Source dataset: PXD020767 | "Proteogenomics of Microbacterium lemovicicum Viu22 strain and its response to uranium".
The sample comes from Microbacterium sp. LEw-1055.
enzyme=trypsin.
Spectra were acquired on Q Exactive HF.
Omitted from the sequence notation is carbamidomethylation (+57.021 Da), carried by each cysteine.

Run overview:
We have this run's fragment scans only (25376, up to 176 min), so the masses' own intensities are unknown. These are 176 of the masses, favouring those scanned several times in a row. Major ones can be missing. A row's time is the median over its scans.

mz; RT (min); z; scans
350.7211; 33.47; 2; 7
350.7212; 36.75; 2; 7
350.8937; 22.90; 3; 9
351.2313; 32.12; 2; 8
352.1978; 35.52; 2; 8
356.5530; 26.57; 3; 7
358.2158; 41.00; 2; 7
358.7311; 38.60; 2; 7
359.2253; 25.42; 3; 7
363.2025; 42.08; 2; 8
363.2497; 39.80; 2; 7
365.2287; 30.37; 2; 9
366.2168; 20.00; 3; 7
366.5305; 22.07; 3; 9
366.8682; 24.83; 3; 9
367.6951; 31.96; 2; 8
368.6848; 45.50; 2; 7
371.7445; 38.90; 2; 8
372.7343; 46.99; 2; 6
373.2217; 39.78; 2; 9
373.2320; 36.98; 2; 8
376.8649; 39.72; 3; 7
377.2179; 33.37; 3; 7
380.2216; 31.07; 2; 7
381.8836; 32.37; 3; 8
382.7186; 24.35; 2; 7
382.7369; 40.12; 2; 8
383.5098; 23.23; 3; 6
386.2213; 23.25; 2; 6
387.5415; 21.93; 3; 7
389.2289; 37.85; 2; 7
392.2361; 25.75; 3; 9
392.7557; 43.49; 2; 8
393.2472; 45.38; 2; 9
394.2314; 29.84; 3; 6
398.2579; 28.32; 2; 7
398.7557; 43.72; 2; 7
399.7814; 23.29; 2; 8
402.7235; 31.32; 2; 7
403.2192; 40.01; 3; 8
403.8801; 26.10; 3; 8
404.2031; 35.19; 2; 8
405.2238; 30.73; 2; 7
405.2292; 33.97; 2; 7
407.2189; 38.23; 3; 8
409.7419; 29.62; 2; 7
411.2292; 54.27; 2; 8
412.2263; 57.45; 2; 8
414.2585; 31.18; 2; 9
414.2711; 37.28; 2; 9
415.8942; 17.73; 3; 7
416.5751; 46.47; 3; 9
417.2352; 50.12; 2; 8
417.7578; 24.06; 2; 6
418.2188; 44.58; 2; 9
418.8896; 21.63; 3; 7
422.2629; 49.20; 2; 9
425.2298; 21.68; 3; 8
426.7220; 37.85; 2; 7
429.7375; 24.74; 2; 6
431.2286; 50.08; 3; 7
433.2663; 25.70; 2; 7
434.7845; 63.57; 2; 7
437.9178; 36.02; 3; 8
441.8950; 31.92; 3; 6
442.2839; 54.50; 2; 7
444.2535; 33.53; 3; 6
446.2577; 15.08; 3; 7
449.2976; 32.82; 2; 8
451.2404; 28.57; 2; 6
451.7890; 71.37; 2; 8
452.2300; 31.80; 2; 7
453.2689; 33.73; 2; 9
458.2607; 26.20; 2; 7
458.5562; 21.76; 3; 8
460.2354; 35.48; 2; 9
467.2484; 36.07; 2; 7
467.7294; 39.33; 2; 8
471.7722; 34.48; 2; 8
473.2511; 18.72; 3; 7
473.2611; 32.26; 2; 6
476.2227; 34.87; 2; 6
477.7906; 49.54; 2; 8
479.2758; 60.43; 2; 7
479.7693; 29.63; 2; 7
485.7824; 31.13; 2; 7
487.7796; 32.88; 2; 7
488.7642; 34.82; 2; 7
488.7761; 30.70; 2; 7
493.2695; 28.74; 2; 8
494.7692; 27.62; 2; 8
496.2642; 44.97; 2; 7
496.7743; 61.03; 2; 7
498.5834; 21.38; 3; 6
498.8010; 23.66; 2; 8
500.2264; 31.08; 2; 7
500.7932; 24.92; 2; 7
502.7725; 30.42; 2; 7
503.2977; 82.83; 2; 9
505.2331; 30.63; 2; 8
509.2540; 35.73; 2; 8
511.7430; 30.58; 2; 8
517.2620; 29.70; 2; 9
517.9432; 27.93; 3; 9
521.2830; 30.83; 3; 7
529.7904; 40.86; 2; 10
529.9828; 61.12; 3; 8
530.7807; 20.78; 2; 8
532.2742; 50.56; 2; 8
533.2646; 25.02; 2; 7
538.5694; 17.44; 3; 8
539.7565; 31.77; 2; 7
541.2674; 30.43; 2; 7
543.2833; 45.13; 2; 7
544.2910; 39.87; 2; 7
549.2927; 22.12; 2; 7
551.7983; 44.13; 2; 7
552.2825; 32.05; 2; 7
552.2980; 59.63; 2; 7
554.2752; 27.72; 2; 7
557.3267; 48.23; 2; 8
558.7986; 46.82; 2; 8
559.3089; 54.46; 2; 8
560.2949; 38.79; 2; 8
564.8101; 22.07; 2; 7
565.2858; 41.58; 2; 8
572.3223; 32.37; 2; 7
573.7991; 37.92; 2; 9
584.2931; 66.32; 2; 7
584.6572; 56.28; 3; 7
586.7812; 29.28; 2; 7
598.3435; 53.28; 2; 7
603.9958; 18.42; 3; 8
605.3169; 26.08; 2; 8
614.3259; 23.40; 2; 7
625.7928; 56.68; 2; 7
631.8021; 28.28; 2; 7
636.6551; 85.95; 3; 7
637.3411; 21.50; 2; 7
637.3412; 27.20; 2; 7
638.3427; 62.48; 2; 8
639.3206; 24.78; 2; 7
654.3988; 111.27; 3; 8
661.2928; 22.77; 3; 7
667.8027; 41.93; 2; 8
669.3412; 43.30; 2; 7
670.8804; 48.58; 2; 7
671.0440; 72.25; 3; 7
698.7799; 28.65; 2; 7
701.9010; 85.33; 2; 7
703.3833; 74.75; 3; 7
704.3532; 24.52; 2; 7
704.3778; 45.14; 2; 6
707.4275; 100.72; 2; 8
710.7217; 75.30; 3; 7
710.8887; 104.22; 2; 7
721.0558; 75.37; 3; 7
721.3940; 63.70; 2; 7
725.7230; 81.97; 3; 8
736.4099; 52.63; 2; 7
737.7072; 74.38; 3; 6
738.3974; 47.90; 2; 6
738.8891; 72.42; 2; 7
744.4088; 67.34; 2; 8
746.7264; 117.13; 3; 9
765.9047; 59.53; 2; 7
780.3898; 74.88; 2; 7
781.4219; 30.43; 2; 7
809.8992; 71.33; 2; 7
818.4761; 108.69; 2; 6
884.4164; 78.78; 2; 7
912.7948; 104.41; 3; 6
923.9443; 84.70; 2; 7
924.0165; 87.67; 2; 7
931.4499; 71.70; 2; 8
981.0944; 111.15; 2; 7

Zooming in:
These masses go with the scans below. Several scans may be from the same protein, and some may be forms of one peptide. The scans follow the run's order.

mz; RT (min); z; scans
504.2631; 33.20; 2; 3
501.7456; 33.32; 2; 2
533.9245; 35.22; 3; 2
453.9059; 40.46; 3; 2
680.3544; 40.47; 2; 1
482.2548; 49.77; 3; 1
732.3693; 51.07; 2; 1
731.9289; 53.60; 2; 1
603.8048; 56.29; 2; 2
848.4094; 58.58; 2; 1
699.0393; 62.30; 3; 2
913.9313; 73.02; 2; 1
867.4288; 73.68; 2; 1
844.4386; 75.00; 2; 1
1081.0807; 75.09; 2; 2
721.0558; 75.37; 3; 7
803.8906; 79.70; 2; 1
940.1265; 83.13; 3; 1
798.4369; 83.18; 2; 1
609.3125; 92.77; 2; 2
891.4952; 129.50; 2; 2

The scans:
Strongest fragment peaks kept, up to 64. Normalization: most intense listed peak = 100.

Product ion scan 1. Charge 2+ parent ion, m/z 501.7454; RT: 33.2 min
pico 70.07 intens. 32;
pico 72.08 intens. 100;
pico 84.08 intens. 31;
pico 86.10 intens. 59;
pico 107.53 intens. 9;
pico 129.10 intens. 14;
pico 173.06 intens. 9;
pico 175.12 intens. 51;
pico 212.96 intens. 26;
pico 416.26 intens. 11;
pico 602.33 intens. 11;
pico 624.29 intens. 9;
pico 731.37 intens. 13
Suggested sequence: DGVEADLQR (prob. 0.99)
From: Endonuclease NucS (nucS, A0A4Y3QP82, Microbacterium testaceum)
Peaks accounted for:
immonium V 72.08
immonium L/I 86.10
b2 173.06
y1 175.12
y3 416.26
y5 602.33
y6 731.37

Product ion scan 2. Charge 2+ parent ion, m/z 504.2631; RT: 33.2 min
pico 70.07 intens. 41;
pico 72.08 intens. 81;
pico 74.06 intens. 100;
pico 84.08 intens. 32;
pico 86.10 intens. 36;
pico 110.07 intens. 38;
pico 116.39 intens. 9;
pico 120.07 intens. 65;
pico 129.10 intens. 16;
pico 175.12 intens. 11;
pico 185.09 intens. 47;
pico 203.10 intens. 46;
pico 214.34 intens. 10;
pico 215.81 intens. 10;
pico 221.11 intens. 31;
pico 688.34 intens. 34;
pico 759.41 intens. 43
Suggested sequence: LRTEMGVTT (prob. 0.90)
Peaks accounted for:
immonium V 72.08
immonium T 74.06
immonium L/I 86.10
y1 120.07
y2-18 203.10
y2 221.11
b6 688.34

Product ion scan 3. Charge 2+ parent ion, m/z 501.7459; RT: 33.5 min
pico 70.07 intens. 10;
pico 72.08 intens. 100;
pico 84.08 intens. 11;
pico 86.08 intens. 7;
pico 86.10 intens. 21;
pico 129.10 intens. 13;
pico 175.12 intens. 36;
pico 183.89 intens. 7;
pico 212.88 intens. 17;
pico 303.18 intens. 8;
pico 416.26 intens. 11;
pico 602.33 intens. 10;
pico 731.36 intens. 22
Same precursor as scan 1 and at about the same time. Recurring here: that scan's y1, y3, y5 and y6.
Suggested sequence: DGVEADLQR (prob. 0.99)
From: Endonuclease NucS (nucS, A0A4Y3QP82, Microbacterium testaceum)
Peaks accounted for:
immonium V 72.08
immonium L/I 86.10
y1 175.12
y2 303.18
y3 416.26
y5 602.33
y6 731.36

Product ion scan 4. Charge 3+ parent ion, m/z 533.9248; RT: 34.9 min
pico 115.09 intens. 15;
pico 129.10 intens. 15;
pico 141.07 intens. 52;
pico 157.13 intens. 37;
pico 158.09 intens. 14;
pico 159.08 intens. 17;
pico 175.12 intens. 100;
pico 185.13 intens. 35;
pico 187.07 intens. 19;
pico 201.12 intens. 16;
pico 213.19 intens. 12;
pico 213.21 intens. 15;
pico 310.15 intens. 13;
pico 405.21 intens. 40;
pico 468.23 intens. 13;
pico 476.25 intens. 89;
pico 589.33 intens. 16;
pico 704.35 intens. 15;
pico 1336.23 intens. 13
Suggested sequence: ADATHVTEADLATER (prob. 0.90)
Peaks accounted for:
internal-LA-28 157.13
y1-17 158.09
a2 159.08
y1 175.12
internal-LA 185.13
b2 187.07
internal-VT 201.12
internal-ATH 310.15
y3 405.21
y4 476.25
y5 589.33
y6 704.35

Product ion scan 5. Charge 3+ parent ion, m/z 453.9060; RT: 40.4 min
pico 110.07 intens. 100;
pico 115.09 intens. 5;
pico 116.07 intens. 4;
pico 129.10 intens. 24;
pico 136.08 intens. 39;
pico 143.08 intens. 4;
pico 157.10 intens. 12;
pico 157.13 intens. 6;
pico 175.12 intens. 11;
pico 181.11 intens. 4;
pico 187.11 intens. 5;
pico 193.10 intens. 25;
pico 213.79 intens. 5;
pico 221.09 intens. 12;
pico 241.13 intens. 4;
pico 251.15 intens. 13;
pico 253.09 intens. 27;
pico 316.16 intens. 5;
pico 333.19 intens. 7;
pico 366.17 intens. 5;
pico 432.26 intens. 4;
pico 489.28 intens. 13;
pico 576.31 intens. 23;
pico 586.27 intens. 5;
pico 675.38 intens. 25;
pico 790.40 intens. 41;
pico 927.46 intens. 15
Suggested sequence: VGYLHDVSGVTRG (prob. 0.99)
Peaks accounted for:
immonium H 110.07
a2 129.10
immonium Y 136.08
b2 157.10
internal-VS 187.11
internal-GY-28 193.10
internal-GY 221.09
internal-LH 251.15
internal-HD 253.09
y3-17 316.16
y3 333.19
internal-LHD 366.17
y4 432.26
y5 489.28
y6 576.31
y7 675.38
y8 790.40
y9 927.46

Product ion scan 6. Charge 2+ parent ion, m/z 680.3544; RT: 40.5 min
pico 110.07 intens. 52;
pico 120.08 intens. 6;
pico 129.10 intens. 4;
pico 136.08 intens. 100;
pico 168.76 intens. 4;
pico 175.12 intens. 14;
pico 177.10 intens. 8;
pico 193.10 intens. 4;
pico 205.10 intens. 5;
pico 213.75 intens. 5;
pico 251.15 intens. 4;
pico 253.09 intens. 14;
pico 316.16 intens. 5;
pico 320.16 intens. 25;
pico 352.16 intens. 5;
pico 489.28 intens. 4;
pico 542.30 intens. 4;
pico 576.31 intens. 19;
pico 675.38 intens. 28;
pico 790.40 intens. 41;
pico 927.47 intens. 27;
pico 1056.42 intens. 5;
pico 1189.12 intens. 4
Same neutral mass as scan 5, at another charge and at about the same time. The peaks in common include scan 5's y5, y6, y7, y8 and y9.
Suggested sequence: VGYLHDVSGVTRG (prob. 0.99)
Peaks accounted for:
immonium H 110.07
a2 129.10
immonium Y 136.08
internal-LH 251.15
internal-HD 253.09
y3-17 316.16
b3 320.16
internal-HDV 352.16
y5 489.28
y6 576.31
y7 675.38
y8 790.40
y9 927.47

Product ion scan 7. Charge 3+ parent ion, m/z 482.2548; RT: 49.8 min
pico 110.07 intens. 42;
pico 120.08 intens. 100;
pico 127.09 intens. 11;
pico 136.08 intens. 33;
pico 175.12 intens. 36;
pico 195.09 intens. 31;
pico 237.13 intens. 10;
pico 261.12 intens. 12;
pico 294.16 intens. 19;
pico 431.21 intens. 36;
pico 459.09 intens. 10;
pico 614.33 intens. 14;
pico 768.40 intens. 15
Suggested sequence: GHVHVFGPYLYR (prob. 0.99)
From: Aspartate aminotransferase family protein (DC432_14450, A0A2T7W190, Microbacterium testaceum)
Peaks accounted for:
immonium H 110.07
immonium F 120.08
immonium Y 136.08
y1 175.12
b2 195.09
internal-HV 237.13
internal-PY 261.12
b3 294.16
b4 431.21
y4 614.33
y6 768.40

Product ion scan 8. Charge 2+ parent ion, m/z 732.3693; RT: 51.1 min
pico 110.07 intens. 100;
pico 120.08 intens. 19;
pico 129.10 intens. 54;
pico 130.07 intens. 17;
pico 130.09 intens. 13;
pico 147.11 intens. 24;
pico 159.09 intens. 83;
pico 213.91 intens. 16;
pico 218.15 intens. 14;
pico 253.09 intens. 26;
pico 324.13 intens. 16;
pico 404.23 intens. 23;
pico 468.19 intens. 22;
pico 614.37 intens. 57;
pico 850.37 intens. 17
Suggested sequence: SQHDAPDVPIWAK (prob. 0.90)
Peaks accounted for:
immonium H 110.07
y1-18 129.10
y1-17 130.09
y1 147.11
immonium W 159.09
y2 218.15
internal-HD 253.09
internal-HDA 324.13
y3 404.23
b4 468.19
y5 614.37
b8 850.37

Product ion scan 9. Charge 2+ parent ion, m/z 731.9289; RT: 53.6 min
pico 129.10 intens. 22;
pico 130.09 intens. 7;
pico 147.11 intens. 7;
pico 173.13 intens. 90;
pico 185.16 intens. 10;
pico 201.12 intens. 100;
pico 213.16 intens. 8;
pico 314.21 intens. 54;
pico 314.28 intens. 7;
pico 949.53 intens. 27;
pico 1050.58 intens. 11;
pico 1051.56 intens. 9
Suggested sequence: TVLVTPYDKSVLK (prob. 0.90)
Peaks accounted for:
y1-18 129.10
y1-17 130.09
y1 147.11
a2 173.13
internal-VL-28 185.16
b2 201.12
internal-VL 213.16
b3 314.21
y8 949.53
y9 1050.58

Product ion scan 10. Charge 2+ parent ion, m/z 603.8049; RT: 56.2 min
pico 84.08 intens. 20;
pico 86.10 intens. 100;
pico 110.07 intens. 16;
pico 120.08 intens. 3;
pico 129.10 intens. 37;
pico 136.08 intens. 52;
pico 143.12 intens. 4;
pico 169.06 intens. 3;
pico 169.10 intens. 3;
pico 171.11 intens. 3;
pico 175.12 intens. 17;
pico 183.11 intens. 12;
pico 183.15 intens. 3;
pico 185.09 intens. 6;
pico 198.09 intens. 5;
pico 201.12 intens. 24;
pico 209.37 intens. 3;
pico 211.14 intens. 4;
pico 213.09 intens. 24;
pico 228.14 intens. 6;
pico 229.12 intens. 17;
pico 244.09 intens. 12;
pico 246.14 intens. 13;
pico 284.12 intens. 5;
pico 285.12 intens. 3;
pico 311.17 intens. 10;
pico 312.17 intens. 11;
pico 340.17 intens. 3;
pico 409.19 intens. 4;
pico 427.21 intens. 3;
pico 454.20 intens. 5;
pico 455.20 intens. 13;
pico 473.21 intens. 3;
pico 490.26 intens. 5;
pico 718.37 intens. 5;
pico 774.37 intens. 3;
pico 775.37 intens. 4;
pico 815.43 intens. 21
Suggested sequence: EVYPDITVDR (prob. 0.99)
Peaks accounted for:
immonium L/I 86.10
immonium Y 136.08
y1 175.12
internal-PD-28 185.09
a2 201.12
internal-PD 213.09
b2 229.12
y4 490.26
y6 718.37
y7 815.43

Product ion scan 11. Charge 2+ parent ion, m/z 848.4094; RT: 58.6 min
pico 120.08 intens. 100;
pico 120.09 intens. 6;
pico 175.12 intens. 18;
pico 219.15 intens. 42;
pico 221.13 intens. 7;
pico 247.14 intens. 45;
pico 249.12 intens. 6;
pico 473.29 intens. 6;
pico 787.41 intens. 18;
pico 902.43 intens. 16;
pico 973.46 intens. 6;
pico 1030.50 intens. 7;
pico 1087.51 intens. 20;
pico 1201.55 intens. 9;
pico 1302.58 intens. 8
Suggested sequence: VFFTNGGADANENAIR (prob. 0.99)
From: Aspartate aminotransferase family protein (DC432_14450, A0A2T7W190, Microbacterium testaceum)
Peaks accounted for:
immonium F 120.08
y1 175.12
a2 219.15
internal-FT-28 221.13
b2 247.14
internal-FT 249.12
y4 473.29
y7 787.41
y8 902.43
y9 973.46
y10 1030.50
y11 1087.51
y12 1201.55
y13 1302.58

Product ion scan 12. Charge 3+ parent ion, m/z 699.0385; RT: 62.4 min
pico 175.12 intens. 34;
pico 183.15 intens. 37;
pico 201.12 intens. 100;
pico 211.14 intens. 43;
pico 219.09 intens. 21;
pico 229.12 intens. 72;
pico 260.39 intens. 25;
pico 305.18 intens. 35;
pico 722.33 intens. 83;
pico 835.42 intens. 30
Suggested sequence: VEGVSVHAIGTPLITNSDGTK (prob. 0.60); another sequence or form (prob. 0.40)
From: Tyrosine--tRNA ligase (tyrS, A0A2T7WWG8, Microbacterium testaceum), if the peptide is right
Peaks accounted for:
internal-PL-28 183.15
a2 201.12
internal-PL 211.14
b2 229.12
y3 305.18
y7 722.33
y8 835.42

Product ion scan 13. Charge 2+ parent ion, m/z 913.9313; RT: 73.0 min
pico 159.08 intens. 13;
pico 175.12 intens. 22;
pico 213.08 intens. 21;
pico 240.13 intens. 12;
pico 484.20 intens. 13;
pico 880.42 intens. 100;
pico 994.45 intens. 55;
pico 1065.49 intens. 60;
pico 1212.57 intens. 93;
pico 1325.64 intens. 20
Suggested sequence: GTVDEIFANPSQEYTR (prob. 0.90)
Peaks accounted for:
b2 159.08
y1 175.12
b3-18 240.13
b5-18 484.20
y7 880.42
y8 994.45
y9 1065.49
y10 1212.57
y11 1325.64

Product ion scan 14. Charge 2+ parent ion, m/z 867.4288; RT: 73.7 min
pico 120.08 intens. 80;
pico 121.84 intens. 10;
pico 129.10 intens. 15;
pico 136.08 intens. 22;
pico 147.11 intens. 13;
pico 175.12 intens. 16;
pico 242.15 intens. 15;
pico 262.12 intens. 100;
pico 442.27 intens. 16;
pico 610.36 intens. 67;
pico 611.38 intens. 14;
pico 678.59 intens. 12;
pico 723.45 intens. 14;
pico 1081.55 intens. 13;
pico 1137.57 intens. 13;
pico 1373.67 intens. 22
Suggested sequence: FNVYEDDQLPAPAVR (prob. 0.99)
Peaks accounted for:
immonium F 120.08
immonium Y 136.08
y1 175.12
internal-QL 242.15
b2 262.12
y4 442.27
y6 610.36
y7 723.45
y10 1081.55
y12 1373.67

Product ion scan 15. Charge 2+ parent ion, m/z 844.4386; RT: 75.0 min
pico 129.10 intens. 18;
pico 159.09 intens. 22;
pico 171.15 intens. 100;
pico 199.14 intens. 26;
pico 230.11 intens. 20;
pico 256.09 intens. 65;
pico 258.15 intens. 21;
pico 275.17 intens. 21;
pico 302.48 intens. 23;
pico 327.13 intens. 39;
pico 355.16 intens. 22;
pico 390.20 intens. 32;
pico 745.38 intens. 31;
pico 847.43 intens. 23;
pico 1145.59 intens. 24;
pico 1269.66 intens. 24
Suggested sequence: VVDGTAWITGANIDQK (prob. 0.90)
From: Proline--tRNA ligase (proS, A0A147F6R9, Microbacterium testaceum)
Peaks accounted for:
y1-18 129.10
immonium W 159.09
a2 171.15
b2 199.14
internal-GTA 230.11
y2-17 258.15
y2 275.17
y3 390.20
y7 745.38
y10 1145.59

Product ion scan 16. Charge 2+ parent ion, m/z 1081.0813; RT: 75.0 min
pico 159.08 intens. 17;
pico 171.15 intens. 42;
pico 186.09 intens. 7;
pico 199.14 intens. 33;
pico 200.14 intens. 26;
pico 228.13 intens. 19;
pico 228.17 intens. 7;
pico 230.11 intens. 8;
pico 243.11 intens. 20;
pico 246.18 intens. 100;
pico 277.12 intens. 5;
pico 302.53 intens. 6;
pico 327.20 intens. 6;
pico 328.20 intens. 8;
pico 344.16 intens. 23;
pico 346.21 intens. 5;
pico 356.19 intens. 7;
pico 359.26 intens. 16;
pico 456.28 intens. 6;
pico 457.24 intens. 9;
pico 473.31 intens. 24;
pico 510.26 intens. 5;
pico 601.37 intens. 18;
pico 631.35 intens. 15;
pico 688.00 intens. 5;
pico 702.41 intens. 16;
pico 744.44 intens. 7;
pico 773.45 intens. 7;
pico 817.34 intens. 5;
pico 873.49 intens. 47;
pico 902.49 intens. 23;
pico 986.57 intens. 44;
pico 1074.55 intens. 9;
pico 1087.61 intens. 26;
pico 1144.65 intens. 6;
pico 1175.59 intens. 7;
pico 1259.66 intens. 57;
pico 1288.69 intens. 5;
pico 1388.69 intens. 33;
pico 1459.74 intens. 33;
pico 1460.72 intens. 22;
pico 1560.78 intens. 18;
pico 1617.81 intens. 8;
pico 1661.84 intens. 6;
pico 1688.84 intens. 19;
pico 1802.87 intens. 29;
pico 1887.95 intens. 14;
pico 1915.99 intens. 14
Suggested sequence: VVFERLELTGDEATGANIVK (prob. 0.99)
Peaks accounted for:
internal-TG 159.08
a2 171.15
internal-AN 186.09
b2 199.14
internal-NI-28 200.14
internal-NI 228.13
y2-18 228.17
internal-ATG 230.11
internal-GAN 243.11
y2 246.18
internal-FE 277.12
internal-NIV 327.20
b3-18 328.20
internal-TGAN 344.16
b3 346.21
internal-GANI 356.19
y3 359.26
y4-17 456.28
b4-18 457.24
y4 473.31
y6 601.37
b5 631.35
y7 702.41
b6 744.44
y8 773.45
b7 873.49
y9 902.49
b8 986.57
y11 1074.55
b9 1087.61
b10 1144.65
y12 1175.59
b11 1259.66
y13 1288.69
b12 1388.69
b13 1459.74
b14 1560.78
b15 1617.81
b16 1688.84
b17 1802.87
b18 1915.99

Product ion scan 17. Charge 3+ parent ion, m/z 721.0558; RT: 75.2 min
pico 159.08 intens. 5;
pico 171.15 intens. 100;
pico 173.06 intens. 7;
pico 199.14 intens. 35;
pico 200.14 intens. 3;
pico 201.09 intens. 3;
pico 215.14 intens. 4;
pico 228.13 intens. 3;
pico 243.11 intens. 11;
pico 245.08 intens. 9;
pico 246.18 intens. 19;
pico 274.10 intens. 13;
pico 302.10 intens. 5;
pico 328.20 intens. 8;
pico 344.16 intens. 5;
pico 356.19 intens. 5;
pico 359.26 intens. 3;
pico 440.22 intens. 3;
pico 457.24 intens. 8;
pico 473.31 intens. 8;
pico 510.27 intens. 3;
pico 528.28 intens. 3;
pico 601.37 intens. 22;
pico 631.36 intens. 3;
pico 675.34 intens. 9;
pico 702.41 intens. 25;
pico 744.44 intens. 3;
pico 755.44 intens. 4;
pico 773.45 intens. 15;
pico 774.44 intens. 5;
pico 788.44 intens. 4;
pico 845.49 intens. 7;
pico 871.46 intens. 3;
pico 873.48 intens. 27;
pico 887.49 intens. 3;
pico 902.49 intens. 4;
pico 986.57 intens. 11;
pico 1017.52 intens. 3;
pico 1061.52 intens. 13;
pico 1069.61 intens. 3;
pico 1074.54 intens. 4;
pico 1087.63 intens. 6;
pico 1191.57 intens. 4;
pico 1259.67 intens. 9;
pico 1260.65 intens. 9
Same neutral mass as scan 16, in a different charge state and at about the same time. Recurring here: that scan's y2, y3, y4, y6, y7, y8, y9 and y11.
Suggested sequence: VVFERLELTGDEATGANIVK (prob. 0.99)
Peaks accounted for:
internal-TG 159.08
a2 171.15
internal-GD 173.06
b2 199.14
internal-EA 201.09
internal-LT 215.14
internal-NI 228.13
internal-GAN 243.11
internal-DE 245.08
y2 246.18
internal-TGD 274.10
internal-GDE 302.10
b3-18 328.20
internal-TGAN 344.16
internal-GANI 356.19
y3 359.26
b4-18 457.24
y4 473.31
internal-ERLE 528.28
y6 601.37
b5 631.36
y7 702.41
b6 744.44
y8-18 755.44
y8 773.45
a7 845.49
b7 873.48
y9 902.49
b8 986.57
y10 1017.52
b9-18 1069.61
y11 1074.54
b11 1259.67

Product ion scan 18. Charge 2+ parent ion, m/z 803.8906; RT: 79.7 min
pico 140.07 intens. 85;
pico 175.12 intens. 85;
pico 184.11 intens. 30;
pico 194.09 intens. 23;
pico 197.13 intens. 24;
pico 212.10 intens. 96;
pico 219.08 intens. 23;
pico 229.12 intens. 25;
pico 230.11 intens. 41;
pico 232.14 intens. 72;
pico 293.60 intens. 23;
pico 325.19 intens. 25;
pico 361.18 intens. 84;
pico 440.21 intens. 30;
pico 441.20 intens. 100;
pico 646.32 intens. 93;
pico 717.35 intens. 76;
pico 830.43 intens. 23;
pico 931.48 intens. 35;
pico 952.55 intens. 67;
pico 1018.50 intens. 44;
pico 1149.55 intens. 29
Suggested sequence: QTLDMSTLAGIDEGR (prob. 0.99)
Peaks accounted for:
y1 175.12
b2-18 212.10
internal-MS 219.08
internal-LD 229.12
b2 230.11
y2 232.14
b3-18 325.19
y3 361.18
b4-18 440.21
b4-17 441.20
y6 646.32
y7 717.35
y8 830.43
y9 931.48
y11 1149.55

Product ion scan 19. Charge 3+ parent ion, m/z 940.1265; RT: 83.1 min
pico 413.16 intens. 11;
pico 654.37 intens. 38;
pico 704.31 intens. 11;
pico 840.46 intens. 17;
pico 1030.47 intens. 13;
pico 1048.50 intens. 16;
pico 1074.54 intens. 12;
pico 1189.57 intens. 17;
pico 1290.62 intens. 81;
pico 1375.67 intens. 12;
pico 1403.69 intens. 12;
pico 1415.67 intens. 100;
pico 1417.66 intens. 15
Suggested sequence: TRTETDSLGSLEIPEDAYWGIHTAR (prob. 0.90)
Peaks accounted for:
internal-PEDA 413.16
y6 654.37
b6 704.31
y7 840.46
b10-18 1030.47
b10 1048.50
y9 1074.54
y10 1189.57
b12 1290.62
b13 1403.69
y12 1415.67

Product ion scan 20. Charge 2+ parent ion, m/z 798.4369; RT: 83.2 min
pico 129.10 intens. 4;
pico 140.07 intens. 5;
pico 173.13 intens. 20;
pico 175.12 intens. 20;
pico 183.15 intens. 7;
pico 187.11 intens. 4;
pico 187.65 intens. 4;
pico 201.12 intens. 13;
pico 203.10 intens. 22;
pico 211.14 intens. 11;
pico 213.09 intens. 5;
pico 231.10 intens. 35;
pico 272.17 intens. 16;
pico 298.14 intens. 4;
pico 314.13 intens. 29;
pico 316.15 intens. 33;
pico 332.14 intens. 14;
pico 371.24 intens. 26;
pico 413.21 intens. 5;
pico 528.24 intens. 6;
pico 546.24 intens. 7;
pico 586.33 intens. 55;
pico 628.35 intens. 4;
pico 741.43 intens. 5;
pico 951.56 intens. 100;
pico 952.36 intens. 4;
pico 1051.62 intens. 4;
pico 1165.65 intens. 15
Suggested sequence: TETVDVPIIAADVPR (prob. 0.99)
Peaks accounted for:
internal-TV-28 173.13
y1 175.12
internal-PI-28 183.15
internal-TV 201.12
a2 203.10
internal-PI 211.14
b2-18 213.09
b2 231.10
y2 272.17
internal-TVD-18 298.14
b3-18 314.13
internal-TVD 316.15
b3 332.14
y3 371.24
b4-18 413.21
b5-18 528.24
b5 546.24
y6 628.35
y7 741.43
y9 951.56
y11 1165.65

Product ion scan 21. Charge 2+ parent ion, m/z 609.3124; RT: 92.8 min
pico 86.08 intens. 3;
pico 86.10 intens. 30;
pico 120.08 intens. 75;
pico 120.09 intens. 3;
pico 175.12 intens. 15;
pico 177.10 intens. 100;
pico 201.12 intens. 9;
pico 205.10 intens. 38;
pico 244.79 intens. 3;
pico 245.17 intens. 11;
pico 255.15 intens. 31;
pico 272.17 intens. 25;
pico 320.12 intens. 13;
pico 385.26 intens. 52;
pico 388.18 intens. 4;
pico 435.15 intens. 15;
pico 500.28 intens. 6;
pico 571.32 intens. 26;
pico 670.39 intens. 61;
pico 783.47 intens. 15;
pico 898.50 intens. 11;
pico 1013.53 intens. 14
Suggested sequence: GFDDIVADLPR (prob. 0.99)
Peaks accounted for:
immonium L/I 86.10
immonium F 120.08
y1 175.12
a2 177.10
b2 205.10
y2-17 255.15
y2 272.17
b3 320.12
y3 385.26
b4 435.15
y4 500.28
y5 571.32
y6 670.39
y7 783.47
y8 898.50
y9 1013.53

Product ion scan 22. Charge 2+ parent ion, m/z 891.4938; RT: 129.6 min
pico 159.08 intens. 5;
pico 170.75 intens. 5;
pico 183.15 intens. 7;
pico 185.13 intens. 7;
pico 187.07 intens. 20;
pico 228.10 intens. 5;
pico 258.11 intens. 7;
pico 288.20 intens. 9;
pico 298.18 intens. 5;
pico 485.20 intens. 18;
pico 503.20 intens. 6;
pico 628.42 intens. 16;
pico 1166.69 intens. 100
Suggested sequence: DAATSGIPAALADLGALVR (prob. 0.90)
Peaks accounted for:
a2 159.08
internal-AL 185.13
b2 187.07
b3 258.11
b6-18 485.20
b6 503.20
y6 628.42
y12 1166.69

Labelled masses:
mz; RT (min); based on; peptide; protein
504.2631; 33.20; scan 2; LRTEMGVTT; -
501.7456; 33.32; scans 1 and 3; DGVEADLQR; nucS
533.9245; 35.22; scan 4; ADATHVTEADLATER; -
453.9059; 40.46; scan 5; VGYLHDVSGVTRG; -
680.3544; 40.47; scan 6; VGYLHDVSGVTRG; -
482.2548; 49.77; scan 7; GHVHVFGPYLYR; Aspartate aminotransferase family protein (A0A2T7W190)
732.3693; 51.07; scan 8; SQHDAPDVPIWAK; -
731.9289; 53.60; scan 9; TVLVTPYDKSVLK; -
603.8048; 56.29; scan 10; EVYPDITVDR; -
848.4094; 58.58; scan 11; VFFTNGGADANENAIR; Aspartate aminotransferase family protein (A0A2T7W190)
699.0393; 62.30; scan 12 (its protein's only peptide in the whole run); VEGVSVHAIGTPLITNSDGTK (uncertain); tyrS, if the peptide is right (rests on one peptide)
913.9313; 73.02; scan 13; GTVDEIFANPSQEYTR; -
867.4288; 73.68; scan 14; FNVYEDDQLPAPAVR; -
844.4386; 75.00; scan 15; VVDGTAWITGANIDQK; proS
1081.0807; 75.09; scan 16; VVFERLELTGDEATGANIVK; -
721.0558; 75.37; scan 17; VVFERLELTGDEATGANIVK; -
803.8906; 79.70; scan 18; QTLDMSTLAGIDEGR; -
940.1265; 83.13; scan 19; TRTETDSLGSLEIPEDAYWGIHTAR; -
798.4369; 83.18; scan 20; TETVDVPIIAADVPR; -
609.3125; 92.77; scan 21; GFDDIVADLPR; -
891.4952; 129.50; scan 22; DAATSGIPAALADLGALVR; -

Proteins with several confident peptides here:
- Scans 7 and 11: 2 peptides of Aspartate aminotransferase family protein (DC432_14450, A0A2T7W190, Microbacterium testaceum). These scans cover residues 112-127 and 169-180 of its 441 residues.